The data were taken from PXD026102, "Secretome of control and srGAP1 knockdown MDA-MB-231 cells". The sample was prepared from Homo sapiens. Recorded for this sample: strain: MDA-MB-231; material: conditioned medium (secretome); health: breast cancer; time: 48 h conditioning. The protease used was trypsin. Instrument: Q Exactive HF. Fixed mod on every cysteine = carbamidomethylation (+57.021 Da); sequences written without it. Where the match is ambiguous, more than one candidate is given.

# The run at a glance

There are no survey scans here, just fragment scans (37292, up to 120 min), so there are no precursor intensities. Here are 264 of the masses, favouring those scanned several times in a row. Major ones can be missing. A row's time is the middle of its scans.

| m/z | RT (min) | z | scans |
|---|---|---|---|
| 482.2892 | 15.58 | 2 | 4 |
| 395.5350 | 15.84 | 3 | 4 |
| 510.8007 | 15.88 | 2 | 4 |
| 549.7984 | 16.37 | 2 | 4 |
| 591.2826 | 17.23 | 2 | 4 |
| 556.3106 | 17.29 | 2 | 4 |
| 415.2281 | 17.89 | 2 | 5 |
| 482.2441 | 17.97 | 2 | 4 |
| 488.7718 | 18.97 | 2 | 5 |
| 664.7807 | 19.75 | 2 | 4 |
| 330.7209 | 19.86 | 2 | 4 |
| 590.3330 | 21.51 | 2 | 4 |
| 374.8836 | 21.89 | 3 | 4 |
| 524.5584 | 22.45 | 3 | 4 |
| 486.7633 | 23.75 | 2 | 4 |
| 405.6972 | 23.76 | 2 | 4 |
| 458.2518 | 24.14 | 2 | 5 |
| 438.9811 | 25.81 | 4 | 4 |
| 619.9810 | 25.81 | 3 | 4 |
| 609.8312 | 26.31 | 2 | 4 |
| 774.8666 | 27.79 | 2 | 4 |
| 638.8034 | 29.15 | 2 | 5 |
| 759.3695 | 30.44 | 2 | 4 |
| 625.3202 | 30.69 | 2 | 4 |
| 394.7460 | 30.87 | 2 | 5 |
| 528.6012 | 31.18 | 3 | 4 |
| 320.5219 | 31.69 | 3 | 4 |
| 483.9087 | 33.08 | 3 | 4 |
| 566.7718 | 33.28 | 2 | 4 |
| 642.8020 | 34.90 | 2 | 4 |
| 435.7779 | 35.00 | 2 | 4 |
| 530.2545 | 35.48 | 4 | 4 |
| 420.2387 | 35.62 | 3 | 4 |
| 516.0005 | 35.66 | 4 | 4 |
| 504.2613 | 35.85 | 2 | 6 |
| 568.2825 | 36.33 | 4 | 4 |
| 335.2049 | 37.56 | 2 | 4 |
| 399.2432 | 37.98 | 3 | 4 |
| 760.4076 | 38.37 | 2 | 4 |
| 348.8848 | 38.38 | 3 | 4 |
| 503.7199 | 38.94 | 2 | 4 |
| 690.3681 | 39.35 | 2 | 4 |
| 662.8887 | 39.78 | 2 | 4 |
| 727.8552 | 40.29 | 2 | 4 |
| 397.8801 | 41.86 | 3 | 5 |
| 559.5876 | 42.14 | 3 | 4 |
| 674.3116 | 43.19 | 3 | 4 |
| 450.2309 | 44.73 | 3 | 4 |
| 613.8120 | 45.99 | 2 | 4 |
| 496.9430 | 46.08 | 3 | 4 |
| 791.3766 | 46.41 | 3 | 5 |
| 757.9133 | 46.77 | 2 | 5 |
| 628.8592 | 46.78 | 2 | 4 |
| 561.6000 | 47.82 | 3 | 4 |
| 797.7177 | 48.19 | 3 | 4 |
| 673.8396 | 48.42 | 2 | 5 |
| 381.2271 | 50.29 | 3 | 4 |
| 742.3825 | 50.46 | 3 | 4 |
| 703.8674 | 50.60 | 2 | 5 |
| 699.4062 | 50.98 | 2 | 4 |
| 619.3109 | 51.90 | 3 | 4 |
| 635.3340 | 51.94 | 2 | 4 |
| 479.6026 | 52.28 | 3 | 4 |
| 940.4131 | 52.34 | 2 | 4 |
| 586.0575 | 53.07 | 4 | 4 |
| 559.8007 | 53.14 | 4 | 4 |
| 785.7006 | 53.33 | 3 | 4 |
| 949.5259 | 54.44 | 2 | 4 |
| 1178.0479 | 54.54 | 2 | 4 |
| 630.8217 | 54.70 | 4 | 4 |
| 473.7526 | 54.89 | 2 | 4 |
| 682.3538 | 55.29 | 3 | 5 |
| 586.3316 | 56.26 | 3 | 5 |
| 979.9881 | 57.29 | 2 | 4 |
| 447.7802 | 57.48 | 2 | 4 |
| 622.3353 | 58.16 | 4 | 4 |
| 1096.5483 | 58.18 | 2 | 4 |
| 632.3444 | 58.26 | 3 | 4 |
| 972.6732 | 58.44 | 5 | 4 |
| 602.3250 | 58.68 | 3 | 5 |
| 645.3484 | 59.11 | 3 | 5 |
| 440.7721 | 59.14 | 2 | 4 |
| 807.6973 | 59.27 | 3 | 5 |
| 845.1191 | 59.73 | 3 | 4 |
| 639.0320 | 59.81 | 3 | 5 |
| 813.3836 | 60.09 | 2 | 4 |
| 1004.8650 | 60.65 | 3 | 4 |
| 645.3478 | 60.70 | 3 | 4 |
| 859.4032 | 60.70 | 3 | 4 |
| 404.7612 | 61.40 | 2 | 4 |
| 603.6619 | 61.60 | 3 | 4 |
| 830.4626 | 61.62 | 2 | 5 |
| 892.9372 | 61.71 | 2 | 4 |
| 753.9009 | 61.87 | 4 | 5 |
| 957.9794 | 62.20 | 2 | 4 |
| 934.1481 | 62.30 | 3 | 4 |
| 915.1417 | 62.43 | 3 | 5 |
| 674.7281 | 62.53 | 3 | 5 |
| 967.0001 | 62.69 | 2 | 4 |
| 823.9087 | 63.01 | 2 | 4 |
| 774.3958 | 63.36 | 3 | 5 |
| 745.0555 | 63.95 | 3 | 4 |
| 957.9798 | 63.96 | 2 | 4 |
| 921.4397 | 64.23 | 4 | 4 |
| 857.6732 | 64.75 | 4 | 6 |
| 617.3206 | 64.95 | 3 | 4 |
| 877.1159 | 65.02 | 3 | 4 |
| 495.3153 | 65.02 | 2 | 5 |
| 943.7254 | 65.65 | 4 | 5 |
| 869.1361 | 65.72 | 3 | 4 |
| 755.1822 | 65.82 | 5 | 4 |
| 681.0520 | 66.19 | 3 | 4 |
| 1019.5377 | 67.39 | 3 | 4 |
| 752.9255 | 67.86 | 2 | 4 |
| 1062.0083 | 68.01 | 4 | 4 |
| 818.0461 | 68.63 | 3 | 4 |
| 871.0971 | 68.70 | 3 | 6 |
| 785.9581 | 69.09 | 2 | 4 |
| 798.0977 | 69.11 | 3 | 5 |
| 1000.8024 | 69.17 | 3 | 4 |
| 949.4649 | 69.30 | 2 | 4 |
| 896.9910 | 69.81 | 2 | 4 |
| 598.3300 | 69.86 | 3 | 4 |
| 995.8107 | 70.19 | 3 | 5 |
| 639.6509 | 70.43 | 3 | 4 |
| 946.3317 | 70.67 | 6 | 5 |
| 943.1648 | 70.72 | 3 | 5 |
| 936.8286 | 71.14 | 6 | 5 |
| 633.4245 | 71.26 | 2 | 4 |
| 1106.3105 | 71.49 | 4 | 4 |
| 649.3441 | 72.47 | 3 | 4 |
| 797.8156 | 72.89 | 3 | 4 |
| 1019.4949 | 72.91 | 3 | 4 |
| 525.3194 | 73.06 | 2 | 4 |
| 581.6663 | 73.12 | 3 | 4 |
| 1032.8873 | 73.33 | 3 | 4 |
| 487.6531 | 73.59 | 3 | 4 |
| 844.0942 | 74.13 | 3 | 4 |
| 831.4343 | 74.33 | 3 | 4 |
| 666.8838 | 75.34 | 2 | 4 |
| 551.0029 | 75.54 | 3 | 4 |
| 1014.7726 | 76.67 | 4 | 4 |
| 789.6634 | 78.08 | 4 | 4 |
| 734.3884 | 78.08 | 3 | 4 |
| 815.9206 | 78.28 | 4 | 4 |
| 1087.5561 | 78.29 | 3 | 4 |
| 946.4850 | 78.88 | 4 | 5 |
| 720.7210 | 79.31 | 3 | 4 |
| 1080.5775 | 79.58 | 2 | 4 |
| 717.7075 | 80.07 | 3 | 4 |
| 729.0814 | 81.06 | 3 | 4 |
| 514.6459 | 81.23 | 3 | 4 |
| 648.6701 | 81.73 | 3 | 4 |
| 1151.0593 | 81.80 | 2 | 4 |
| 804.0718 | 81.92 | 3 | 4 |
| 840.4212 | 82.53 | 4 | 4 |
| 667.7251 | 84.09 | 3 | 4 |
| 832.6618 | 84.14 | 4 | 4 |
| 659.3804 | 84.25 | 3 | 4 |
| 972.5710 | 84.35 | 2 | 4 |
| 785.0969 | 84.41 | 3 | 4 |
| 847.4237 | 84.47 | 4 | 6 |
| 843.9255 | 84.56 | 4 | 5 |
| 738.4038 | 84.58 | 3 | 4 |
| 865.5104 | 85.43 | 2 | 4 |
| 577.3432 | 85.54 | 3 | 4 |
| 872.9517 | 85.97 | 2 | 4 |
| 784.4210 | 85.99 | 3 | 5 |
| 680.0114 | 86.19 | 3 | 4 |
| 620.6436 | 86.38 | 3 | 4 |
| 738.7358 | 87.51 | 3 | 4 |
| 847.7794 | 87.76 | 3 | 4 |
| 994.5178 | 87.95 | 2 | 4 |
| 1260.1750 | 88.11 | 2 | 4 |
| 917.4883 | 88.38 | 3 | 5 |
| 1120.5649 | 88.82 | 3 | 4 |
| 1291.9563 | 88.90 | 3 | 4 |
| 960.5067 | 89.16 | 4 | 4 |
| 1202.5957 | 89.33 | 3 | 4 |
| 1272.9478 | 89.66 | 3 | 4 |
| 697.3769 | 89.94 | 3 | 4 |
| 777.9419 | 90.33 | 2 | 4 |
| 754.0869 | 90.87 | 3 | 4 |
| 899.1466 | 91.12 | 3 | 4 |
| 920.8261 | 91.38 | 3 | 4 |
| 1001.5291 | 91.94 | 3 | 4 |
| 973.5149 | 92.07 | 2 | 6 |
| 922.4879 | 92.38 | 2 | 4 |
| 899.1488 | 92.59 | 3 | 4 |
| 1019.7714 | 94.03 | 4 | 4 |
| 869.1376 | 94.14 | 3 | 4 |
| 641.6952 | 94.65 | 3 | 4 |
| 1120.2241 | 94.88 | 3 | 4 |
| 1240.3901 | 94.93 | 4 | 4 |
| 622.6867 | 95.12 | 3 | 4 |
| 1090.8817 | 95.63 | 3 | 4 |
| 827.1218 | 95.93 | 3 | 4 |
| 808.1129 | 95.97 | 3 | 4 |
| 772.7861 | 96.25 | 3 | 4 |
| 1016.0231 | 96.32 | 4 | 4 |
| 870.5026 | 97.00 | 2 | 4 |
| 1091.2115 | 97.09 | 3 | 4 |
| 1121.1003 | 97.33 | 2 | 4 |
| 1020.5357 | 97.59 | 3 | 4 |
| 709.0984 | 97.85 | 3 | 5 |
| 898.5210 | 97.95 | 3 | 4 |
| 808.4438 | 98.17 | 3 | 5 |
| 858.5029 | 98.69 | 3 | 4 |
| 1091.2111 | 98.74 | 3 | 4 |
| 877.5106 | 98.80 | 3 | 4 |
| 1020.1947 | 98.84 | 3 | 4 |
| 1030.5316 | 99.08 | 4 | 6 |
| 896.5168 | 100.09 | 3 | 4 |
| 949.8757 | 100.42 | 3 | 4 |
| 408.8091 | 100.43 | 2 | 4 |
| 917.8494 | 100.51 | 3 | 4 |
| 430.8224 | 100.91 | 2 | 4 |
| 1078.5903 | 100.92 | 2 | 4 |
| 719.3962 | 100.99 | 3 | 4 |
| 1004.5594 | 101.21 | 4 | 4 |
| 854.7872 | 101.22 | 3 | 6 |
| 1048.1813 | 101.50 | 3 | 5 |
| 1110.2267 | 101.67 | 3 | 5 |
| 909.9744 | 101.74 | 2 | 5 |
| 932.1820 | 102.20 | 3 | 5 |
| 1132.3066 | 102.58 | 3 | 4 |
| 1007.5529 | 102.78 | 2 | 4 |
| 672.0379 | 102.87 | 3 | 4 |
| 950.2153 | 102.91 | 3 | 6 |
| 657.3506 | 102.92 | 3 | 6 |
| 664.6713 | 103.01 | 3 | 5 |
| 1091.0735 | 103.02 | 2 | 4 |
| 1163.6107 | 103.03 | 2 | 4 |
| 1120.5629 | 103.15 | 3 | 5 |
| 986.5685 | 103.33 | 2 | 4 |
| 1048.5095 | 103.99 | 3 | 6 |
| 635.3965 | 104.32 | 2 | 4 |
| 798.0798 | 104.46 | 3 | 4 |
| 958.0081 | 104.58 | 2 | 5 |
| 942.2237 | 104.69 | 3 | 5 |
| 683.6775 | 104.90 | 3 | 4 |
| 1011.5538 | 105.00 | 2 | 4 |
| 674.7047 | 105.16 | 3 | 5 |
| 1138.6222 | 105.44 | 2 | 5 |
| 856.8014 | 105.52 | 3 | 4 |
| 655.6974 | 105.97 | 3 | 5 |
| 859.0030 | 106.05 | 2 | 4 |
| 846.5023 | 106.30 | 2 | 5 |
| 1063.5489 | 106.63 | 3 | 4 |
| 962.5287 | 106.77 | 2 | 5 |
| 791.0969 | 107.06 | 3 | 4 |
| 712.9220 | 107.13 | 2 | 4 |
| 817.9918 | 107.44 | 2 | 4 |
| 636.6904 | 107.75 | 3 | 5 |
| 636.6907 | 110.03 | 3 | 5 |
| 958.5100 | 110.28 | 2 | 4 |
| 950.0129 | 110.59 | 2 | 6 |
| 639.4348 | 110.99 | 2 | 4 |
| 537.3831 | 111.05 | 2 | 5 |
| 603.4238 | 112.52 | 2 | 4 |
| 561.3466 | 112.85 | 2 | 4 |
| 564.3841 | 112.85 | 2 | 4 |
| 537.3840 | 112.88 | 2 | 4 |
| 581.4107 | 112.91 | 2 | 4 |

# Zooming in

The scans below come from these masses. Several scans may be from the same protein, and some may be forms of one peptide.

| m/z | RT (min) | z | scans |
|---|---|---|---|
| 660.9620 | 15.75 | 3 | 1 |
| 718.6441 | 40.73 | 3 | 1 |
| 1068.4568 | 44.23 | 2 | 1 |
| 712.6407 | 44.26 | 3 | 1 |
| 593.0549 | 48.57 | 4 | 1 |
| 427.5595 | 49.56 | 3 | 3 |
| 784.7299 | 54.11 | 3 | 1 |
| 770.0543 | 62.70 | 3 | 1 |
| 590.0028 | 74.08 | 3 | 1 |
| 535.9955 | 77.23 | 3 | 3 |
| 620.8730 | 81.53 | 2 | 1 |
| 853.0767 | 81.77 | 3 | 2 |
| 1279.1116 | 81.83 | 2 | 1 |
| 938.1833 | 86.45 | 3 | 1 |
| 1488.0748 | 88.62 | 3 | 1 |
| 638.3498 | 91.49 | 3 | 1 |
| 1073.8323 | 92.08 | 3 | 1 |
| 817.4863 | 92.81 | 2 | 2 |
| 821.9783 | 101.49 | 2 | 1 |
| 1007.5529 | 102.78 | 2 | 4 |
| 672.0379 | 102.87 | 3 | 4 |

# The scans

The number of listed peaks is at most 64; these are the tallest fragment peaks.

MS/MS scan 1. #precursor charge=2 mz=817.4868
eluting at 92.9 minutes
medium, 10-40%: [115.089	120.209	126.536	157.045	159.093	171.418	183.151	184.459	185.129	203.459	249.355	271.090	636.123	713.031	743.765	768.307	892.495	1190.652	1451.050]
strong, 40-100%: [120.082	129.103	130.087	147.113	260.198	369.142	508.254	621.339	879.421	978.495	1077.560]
Fragment assignments:
y1-H2O	129.10
y1-NH3	130.09
y1	147.11
a2	185.13
y2	260.20
b5	508.25
b6	621.34
b8	879.42
b9	978.50
b10	1077.56
b11	1190.65
Best match: (fo)-ALTGHLEEVVLALLK
Confidence: possible, 50%
Not ruled out: ALT(fo)GHLEEVVLALLK - unlikely, 35%

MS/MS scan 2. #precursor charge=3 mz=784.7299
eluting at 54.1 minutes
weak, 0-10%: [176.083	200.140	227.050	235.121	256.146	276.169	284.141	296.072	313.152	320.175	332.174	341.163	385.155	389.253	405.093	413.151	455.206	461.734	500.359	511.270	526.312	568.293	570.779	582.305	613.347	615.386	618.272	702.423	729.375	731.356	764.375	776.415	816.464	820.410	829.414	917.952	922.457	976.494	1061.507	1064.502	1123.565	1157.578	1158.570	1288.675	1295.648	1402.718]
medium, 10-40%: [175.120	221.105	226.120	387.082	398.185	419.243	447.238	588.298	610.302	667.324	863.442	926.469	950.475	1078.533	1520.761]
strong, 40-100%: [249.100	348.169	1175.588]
Fragment assignments:
y1	175.12
a2	221.11
int. PQ	226.12
b2	249.10
int. PW-CO	256.15
y2	276.17
int. PW	284.14
int. PQS	313.15
a3	320.18
int. GPW	341.16
b3	348.17
y3	389.25
int. PWN	398.19
a4	419.24
b4	447.24
int. GPWN	455.21
int. PWNL	511.27
y4	526.31
a5	582.31
y10++	588.30
b5	610.30
y5	613.35
b6	667.32
b7	764.38
y6	776.42
y7	863.44
y8	950.48
y9-NH3	1061.51
b9	1064.50
y9	1078.53
y10-H2O	1157.58
y10-NH3	1158.57
y10	1175.59
y11	1288.68
Best match: (pyro)-QHVVYGPWNLPQSSYSHLTR
Confidence: confident, 99%
Not ruled out: none found

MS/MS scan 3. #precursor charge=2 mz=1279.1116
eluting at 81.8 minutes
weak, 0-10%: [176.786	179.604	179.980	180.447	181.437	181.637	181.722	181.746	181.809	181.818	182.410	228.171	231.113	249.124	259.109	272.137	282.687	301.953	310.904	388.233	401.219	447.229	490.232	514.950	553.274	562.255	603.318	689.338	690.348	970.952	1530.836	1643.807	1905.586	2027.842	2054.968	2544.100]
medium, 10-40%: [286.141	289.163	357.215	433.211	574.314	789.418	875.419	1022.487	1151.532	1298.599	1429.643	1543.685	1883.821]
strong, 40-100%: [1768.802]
Fragment assignments:
b2	228.17
y3-NH3	272.14
int. GID	286.14
y3	289.16
b3	357.22
y4	388.23
int. FGID	433.21
int. EFGI	447.23
y5	574.31
y6	689.34
b7	789.42
y7	875.42
y8	1022.49
y9	1151.53
y10	1298.60
y11	1429.64
y12	1543.69
y14	1768.80
y15	1883.82
Best match: VKEFGIDPQNMFEFWDWVGGR
Confidence: confident, 99%
Not ruled out: none found

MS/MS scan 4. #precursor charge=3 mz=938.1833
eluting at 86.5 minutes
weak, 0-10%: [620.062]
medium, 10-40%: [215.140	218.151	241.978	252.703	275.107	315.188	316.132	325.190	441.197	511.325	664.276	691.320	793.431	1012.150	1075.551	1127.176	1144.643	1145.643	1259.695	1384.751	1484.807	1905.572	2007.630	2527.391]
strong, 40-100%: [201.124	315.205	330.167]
Fragment assignments:
y2-NH3	201.12
b2	215.14
y2	218.15
y3	315.21
int. EW	316.13
b3	330.17
y5	511.33
y15++	793.43
y14	1484.81
Best match: TIDLEWVVSAITTGTISHTYIPVPAK
Confidence: probable, 90%
Not ruled out: none found

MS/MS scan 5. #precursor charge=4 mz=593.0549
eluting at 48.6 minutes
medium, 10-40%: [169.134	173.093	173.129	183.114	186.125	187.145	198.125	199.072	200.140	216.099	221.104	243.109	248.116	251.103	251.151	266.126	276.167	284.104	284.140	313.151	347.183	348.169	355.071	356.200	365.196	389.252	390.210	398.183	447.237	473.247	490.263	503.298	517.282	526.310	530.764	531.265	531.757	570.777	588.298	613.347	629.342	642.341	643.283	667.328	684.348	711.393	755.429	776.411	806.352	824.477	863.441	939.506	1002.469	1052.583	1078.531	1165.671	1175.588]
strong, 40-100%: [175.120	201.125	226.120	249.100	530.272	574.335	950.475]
Against scan 2, this peptide measures about 17.02 Da heavier. Shared peaks include that scan's y4, y5, y6, y7, y8, y9, y10 and y10++. Shifted by that mass: scan 2's b2 to 266.13, b3 to 365.20, b6 to 684.35.
Fragment assignments:
y1	175.12
y3-H2O++	186.13
int. PQ-CO	198.13
int. QS	216.10
int. PQ	226.12
b2-H2O	248.12
b2-NH3	249.10
int. SY	251.10
int. HL	251.15
b2	266.13
y2	276.17
int. PW	284.14
int. PQS	313.15
b3-H2O	347.18
b3-NH3	348.17
b3	365.20
y3	389.25
int. PWN	398.18
b4-NH3	447.24
y4	526.31
y13+++	530.27
y9-H2O++	530.76
y10++	588.30
y5	613.35
b6-NH3	667.33
b6	684.35
y6	776.41
y7	863.44
y8	950.48
y9	1078.53
y10	1175.59
Best match: QHVVYGPWNLPQSSYSHLTR
Confidence: confident, 99%
Not ruled out: none found

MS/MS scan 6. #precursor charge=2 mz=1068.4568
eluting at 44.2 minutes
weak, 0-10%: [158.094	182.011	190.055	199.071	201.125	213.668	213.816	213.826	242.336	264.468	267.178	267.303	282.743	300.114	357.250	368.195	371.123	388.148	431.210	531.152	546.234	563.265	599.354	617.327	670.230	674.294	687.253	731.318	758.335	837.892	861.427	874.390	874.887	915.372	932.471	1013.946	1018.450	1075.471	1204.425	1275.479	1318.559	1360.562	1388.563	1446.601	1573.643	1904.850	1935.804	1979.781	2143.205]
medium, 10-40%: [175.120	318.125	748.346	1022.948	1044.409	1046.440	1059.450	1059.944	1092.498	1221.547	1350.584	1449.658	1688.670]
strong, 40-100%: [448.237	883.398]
Fragment assignments:
y1-NH3	158.09
y1	175.12
b2	199.07
y2-NH3	318.13
b4	371.12
y3-NH3	431.21
y3	448.24
b5	531.15
y4-NH3	546.23
y4	563.27
b6-NH3	670.23
y5-NH3	674.29
b6	687.25
y6-NH3	731.32
y6	748.35
y7	861.43
y14-H2O++	874.39
y14-NH3++	874.89
y14++	883.40
b8	915.37
y8	932.47
b9	1044.41
p-H2O++	1059.45
p-NH3++	1059.94
y9-NH3	1075.47
y9	1092.50
b10	1204.43
y10	1221.55
b11	1275.48
y11	1350.58
a12	1360.56
b12	1388.56
y12	1449.66
b14	1573.64
b15	1688.67
Best match: TN(-nh3)GDCRVEECALGQDLCR
Confidence: likely, 70%
Not ruled out: none found

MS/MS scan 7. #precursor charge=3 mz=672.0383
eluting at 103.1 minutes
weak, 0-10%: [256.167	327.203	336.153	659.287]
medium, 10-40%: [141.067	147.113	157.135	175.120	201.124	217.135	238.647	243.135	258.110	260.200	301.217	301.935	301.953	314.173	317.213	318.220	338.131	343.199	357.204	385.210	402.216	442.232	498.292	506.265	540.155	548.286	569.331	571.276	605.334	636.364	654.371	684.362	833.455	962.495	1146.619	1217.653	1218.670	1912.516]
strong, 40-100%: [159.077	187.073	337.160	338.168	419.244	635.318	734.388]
Fragment assignments:
a2	159.08
y1	175.12
b2	187.07
int. IE	243.14
int. LAA	256.17
b3	258.11
int. EAI	314.17
int. AIEA	385.21
y3-NH3	402.22
y3	419.24
y4	548.29
b6	571.28
y5	635.32
b7	684.36
y6	734.39
y7	833.46
y8	962.50
y10	1146.62
y11	1217.65
Best match: GEAIEAILAALEVVSEPFR
Confidence: confident, 99%
Not ruled out: none found

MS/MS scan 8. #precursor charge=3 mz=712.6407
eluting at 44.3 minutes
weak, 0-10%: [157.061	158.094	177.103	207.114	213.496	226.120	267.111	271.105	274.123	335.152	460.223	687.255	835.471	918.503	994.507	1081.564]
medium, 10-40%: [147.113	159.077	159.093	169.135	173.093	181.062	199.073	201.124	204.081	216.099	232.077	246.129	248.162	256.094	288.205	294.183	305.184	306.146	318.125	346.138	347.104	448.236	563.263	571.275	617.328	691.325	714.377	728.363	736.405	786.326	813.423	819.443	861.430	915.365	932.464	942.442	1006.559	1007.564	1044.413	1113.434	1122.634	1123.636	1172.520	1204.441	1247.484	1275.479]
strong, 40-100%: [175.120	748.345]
Fragment assignments:
y1-NH3	158.09
y1	175.12
b2-H2O	181.06
b2	199.07
int. CA-CO	204.08
int. CA	232.08
int. LC-CO	246.13
b3	256.09
int. LC	274.12
y2-NH3	318.13
y2	335.15
y3	448.24
y4	563.26
b6	687.26
y5	691.33
y6	748.35
b7	786.33
y7	861.43
b8	915.37
y8	932.46
b9	1044.41
b10	1204.44
a11	1247.48
b11	1275.48
Best match: TN(-nh3)GDCRVEECALGQDLCR
Confidence: likely, 65%
Not ruled out: none found

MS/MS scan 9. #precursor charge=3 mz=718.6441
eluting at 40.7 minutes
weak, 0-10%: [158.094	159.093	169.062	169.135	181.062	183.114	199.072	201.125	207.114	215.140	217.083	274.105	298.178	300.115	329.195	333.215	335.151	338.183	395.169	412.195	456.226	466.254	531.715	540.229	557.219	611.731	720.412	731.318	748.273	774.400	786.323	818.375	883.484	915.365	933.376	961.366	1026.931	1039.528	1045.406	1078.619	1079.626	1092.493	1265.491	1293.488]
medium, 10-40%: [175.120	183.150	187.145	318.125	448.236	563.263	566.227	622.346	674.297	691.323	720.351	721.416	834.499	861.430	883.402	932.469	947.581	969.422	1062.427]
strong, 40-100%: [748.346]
Fragment assignments:
y1-NH3	158.09
y1	175.12
b2-H2O	199.07
b2	217.08
b3	274.11
y2-NH3	318.13
y2	335.15
y3	448.24
b9++	531.72
y4	563.26
b10++	611.73
y5-NH3	674.30
y5	691.32
y6-NH3	731.32
y6	748.35
b7-H2O	786.32
y7	861.43
y14++	883.40
b8-H2O	915.37
y8	932.47
b8	933.38
y16++	969.42
y17++	1026.93
b9	1062.43
y9	1092.49
a11	1265.49
b11	1293.49
Best match: TN(deam)GDCRVEECALGQDLCR
Confidence: confident, 99%
Not ruled out: none found

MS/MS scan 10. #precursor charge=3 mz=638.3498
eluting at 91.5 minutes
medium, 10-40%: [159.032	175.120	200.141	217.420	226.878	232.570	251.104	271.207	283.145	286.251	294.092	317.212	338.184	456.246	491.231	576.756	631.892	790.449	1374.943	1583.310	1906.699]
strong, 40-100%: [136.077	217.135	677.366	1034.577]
Fragment assignments:
Y immonium	136.08
y1	175.12
a2	200.14
y2	338.18
b4	456.25
y5	677.37
y6	790.45
y8	1034.58
Best match: NLIDYFIPFLPLEYR
Confidence: probable, 90%
Not ruled out: none found

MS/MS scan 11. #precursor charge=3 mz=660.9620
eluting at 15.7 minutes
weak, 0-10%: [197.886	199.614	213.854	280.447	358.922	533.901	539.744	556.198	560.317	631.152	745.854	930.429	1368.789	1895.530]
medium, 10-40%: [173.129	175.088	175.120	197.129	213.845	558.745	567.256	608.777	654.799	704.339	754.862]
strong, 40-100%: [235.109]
Fragment assignments: -
Best match: unknown

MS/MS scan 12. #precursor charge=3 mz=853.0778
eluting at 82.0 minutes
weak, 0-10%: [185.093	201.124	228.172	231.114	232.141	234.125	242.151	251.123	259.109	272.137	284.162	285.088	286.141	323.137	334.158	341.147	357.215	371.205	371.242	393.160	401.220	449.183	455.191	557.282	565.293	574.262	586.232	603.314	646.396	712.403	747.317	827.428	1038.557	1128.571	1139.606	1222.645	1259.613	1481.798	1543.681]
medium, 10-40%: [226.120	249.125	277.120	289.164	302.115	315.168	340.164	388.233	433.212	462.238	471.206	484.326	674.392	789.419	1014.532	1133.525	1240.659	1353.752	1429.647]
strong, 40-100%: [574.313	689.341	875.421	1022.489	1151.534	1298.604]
The same neutral mass as scan 3, at another charge and at about the same time. The peaks in common include that scan's y5, y6, y7, y8, y9, y10, y11 and y12.
Fragment assignments:
int. PQ	226.12
b2	228.17
y2	232.14
int. EF-CO	249.13
int. EF-H2O	259.11
y3-NH3	272.14
int. EF	277.12
int. GID	286.14
y3	289.16
int. WD	302.12
int. FW	334.16
int. PQN	340.16
int. DPQ	341.15
b3	357.22
y4-NH3	371.21
y4	388.23
int. NMF	393.16
int. FGID	433.21
int. FWD	449.18
int. DPQN	455.19
int. KEFG	462.24
int. PQNM	471.21
y5-NH3	557.28
y5	574.31
a6	646.40
b6	674.39
y6	689.34
int. PQNMFE	747.32
b7	789.42
y7	875.42
b9	1014.53
y8	1022.49
b10	1128.57
y9-H2O	1133.53
y9	1151.53
b11	1259.61
y10	1298.60
y11	1429.65
y12	1543.68
Best match: VKEFGIDPQNMFEFWDWVGGR
Confidence: confident, 99%
Not ruled out: none found

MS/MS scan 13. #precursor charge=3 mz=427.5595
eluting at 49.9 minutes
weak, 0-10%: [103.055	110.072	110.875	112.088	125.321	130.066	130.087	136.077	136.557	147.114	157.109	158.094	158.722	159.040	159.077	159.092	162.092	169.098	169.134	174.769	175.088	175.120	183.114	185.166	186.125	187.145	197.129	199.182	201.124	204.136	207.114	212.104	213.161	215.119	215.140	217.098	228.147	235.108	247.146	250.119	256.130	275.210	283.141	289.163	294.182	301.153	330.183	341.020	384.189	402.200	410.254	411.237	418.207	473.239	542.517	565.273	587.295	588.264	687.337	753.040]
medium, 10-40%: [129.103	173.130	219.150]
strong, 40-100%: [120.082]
Fragment assignments: -
Best match: unassigned

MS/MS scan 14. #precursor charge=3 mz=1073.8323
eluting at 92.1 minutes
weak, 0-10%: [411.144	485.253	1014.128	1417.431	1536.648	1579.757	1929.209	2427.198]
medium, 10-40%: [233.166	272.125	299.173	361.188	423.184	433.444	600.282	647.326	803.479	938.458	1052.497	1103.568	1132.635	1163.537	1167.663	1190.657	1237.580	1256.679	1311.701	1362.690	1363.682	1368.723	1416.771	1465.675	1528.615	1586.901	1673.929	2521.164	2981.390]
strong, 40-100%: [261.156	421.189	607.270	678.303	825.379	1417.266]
Fragment assignments:
y3	261.16
b3	299.17
y4	421.19
b4	485.25
b5	600.28
y5	607.27
y6	678.30
y7	825.38
y8	938.46
y9	1052.50
y10-NH3	1163.54
y11	1237.58
y13	1465.68
b13	1528.62
Best match: ALNWDSFNTGDCFILDLGQNIFAWCGGK
Confidence: probable, 90%
Not ruled out: none found

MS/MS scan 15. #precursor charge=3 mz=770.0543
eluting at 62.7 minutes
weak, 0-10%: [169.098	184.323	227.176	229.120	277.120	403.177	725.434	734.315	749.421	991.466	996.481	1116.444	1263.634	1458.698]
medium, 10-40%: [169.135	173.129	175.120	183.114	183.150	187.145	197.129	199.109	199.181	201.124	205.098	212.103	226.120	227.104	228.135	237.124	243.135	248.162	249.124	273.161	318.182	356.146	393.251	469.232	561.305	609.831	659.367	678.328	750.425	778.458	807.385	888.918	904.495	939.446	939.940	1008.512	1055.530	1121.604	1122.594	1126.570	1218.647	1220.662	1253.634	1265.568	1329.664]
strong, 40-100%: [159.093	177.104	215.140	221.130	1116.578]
Fragment assignments:
y1	175.12
a2	177.10
b2	205.10
b3	318.18
y5	678.33
y14++	807.39
y15++	888.92
y7	904.50
y16++	939.45
y16++ isotope	939.94
y9	1116.58
y10	1253.63
Best match: GFLLTYASSDHPDLITCLER
Confidence: confident, 99%
Not ruled out: none found

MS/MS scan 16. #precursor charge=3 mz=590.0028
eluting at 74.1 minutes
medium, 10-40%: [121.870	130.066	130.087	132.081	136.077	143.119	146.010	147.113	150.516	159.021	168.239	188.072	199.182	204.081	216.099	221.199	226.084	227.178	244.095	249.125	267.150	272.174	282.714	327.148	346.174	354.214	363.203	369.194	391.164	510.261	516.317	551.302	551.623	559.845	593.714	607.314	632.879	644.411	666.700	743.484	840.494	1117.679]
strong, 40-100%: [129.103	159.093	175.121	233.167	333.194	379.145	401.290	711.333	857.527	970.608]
Fragment assignments:
y1	175.12
a2	233.17
int. NEF	391.16
y3	401.29
y4	516.32
y10++	632.88
y5	644.41
y6	743.48
y7-NH3	840.49
y7	857.53
y8	970.61
y9	1117.68
Best match: FLNEFFLNVKDILR
Confidence: confident, 99%
Not ruled out: none found

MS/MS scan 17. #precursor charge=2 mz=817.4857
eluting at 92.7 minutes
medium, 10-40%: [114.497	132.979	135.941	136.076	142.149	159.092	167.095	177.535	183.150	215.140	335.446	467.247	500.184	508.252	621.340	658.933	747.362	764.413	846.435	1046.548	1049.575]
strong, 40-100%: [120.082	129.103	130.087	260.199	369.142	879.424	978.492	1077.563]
Fragment assignments:
y1-H2O	129.10
y1-NH3	130.09
y2	260.20
b5	508.25
b6	621.34
b8	879.42
b9	978.49
b10	1077.56
Best match: (fo)-ALTGHLEEVVLALLK
Confidence: unlikely, 35%
Not ruled out: none found

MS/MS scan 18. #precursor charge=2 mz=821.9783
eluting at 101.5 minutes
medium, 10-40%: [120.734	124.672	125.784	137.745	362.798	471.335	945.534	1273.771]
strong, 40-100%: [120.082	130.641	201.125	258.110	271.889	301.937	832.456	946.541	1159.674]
Fragment assignments:
b3	258.11
y8	832.46
y9	945.53
y11	1159.67
Best match: EGAILTLLSDIASALR
Confidence: probable, 90%
Not ruled out: none found

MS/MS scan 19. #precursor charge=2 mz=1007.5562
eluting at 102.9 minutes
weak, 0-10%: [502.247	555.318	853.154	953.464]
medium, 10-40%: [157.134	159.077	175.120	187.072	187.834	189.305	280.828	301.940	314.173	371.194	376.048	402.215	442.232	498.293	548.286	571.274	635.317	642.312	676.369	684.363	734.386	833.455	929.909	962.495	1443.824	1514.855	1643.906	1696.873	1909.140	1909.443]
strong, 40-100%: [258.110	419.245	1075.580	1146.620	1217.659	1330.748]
The same neutral mass as scan 7, at another charge and at about the same time. Shared peaks include scan 7's y3, y4, y5, y6, y7, y8, y10 and y11.
Fragment assignments:
a2	159.08
y1	175.12
b2	187.07
b3	258.11
int. EAI	314.17
b4	371.19
y3-NH3	402.22
y3	419.25
y4	548.29
b6	571.27
y5	635.32
b7	684.36
y6	734.39
y7	833.46
y8	962.50
y9	1075.58
y10	1146.62
y11	1217.66
y12	1330.75
y13	1443.82
y14	1514.86
y15	1643.91
Best match: GEAIEAILAALEVVSEPFR
Confidence: confident, 99%
Not ruled out: none found

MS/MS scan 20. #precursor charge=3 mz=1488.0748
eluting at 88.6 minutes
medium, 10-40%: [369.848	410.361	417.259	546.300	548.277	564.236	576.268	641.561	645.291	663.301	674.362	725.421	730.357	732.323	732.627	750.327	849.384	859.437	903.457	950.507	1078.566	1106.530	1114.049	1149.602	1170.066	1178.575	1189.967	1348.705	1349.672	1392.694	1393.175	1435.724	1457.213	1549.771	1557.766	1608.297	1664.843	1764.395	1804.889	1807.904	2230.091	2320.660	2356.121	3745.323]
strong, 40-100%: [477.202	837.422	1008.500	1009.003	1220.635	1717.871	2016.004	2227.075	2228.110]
Fragment assignments:
y3	417.26
int. PTYD	477.20
y4	546.30
int. PTYDV	576.27
int. PTYDVS	663.30
y5	674.36
y6	837.42
b7	849.38
y15++	859.44
y7	950.51
y18++	1008.50
y18++ isotope	1009.00
y8	1078.57
y20++	1114.05
y9	1149.60
y21-NH3++	1170.07
y21++	1178.58
y10	1220.64
y11	1348.71
y25++	1392.69
y12	1435.72
y13	1549.77
y15	1717.87
y16	1804.89
y18	2016.00
y20	2227.08
y21	2356.12
Best match: WSPTYDVSSILTSIQSLLDEPNPNSPANSQAAQLYQENKR
Confidence: probable, 90%
Not ruled out: none found

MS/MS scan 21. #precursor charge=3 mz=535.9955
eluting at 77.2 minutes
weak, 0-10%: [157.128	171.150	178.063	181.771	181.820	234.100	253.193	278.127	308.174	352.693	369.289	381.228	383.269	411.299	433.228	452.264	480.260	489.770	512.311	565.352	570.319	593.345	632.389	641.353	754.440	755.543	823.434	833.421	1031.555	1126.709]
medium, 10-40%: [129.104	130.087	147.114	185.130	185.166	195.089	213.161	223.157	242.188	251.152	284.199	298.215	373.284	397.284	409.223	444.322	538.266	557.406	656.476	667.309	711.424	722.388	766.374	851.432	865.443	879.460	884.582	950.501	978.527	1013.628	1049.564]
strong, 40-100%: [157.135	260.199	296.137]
Fragment assignments:
y1-H2O	129.10
y1-NH3	130.09
y1	147.11
a2	157.14
b2	185.13
int. VL-CO	185.17
int. GH	195.09
int. VL	213.16
int. HL-CO	223.16
y2-H2O	242.19
int. HL	251.15
y2	260.20
int. TGH-H2O	278.13
int. VLA	284.20
int. TGH	296.14
int. LAL	298.22
int. GHL	308.17
b7-H2O++	352.69
y3	373.28
int. VVLA	383.27
int. VLAL	397.28
int. LTGH	409.22
int. LALL	411.30
y4	444.32
a5	452.26
b5	480.26
y14+++	512.31
y5	557.41
a6	565.35
b6	593.35
y11++	632.39
y6	656.48
y13++	711.42
b7	722.39
y7	755.54
a8	823.43
b8-H2O	833.42
b8	851.43
y8	884.58
b9	950.50
y9	1013.63
b10-H2O	1031.56
b10	1049.56
y10	1126.71
Best match: ALTGHLEEVVLALLK
Confidence: confident, 99%
Not ruled out: none found

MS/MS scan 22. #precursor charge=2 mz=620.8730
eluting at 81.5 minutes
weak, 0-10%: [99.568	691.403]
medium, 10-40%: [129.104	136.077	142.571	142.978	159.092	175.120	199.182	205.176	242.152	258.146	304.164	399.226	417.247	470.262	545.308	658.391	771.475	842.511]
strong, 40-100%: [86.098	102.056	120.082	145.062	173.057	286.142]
Fragment assignments:
L/I immonium	86.10
E immonium	102.06
a1	145.06
b1	173.06
y1	175.12
int. IQ	242.15
a2	258.15
b2	286.14
y2	304.16
b3	399.23
y3	417.25
b4	470.26
y4	545.31
y5	658.39
y6	771.48
y7	842.51
Best match: (carb)-ELLALIQLER
Confidence: probable, 90%
Not ruled out: none found

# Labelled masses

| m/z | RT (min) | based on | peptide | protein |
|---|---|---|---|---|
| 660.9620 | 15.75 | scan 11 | unlabelled | - |
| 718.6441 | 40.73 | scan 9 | TN(deam)GDCRVEECALGQDLCR | PLAUR |
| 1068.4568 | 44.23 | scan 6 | TN(-nh3)GDCRVEECALGQDLCR (uncertain) | PLAUR, if the peptide is right |
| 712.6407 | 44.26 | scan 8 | TN(-nh3)GDCRVEECALGQDLCR (uncertain) | PLAUR, if the peptide is right |
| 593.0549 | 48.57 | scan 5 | QHVVYGPWNLPQSSYSHLTR | ECM1 |
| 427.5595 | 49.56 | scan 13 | unlabelled | - |
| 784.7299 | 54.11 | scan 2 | (pyro)-QHVVYGPWNLPQSSYSHLTR | ECM1 |
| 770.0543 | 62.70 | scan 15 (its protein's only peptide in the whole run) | GFLLTYASSDHPDLITCLER | DCBLD1 (rests on one peptide) |
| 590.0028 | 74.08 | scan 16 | FLNEFFLNVKDILR | CARS1 |
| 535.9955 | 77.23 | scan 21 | ALTGHLEEVVLALLK | ANXA1 |
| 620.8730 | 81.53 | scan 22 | (carb)-ELLALIQLER | ECM1 |
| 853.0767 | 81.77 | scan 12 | VKEFGIDPQNMFEFWDWVGGR | GPI |
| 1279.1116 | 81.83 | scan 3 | VKEFGIDPQNMFEFWDWVGGR | GPI |
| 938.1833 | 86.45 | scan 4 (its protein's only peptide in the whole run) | TIDLEWVVSAITTGTISHTYIPVPAK | ST3GAL1 (rests on one peptide) |
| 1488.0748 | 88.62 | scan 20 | WSPTYDVSSILTSIQSLLDEPNPNSPANSQAAQLYQENKR | UBE2A (or a close relative) |
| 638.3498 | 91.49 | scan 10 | NLIDYFIPFLPLEYR | TOR1B (or a close relative) |
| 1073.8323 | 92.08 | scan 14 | ALNWDSFNTGDCFILDLGQNIFAWCGGK | CAPG |
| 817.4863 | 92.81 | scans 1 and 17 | (fo)-ALTGHLEEVVLALLK (site uncertain) | ANXA1 |
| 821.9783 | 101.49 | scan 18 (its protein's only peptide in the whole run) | EGAILTLLSDIASALR | IKBKB (rests on one peptide) |
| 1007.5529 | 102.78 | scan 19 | GEAIEAILAALEVVSEPFR | PSMD2 |
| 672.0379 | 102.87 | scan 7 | GEAIEAILAALEVVSEPFR | PSMD2 |

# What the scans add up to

- Scans 2, 5 and 22: 2 peptides of Extracellular matrix protein 1 (ECM1, Q16610). These scans cover residues 186-205 and 334-343 of its 540 residues.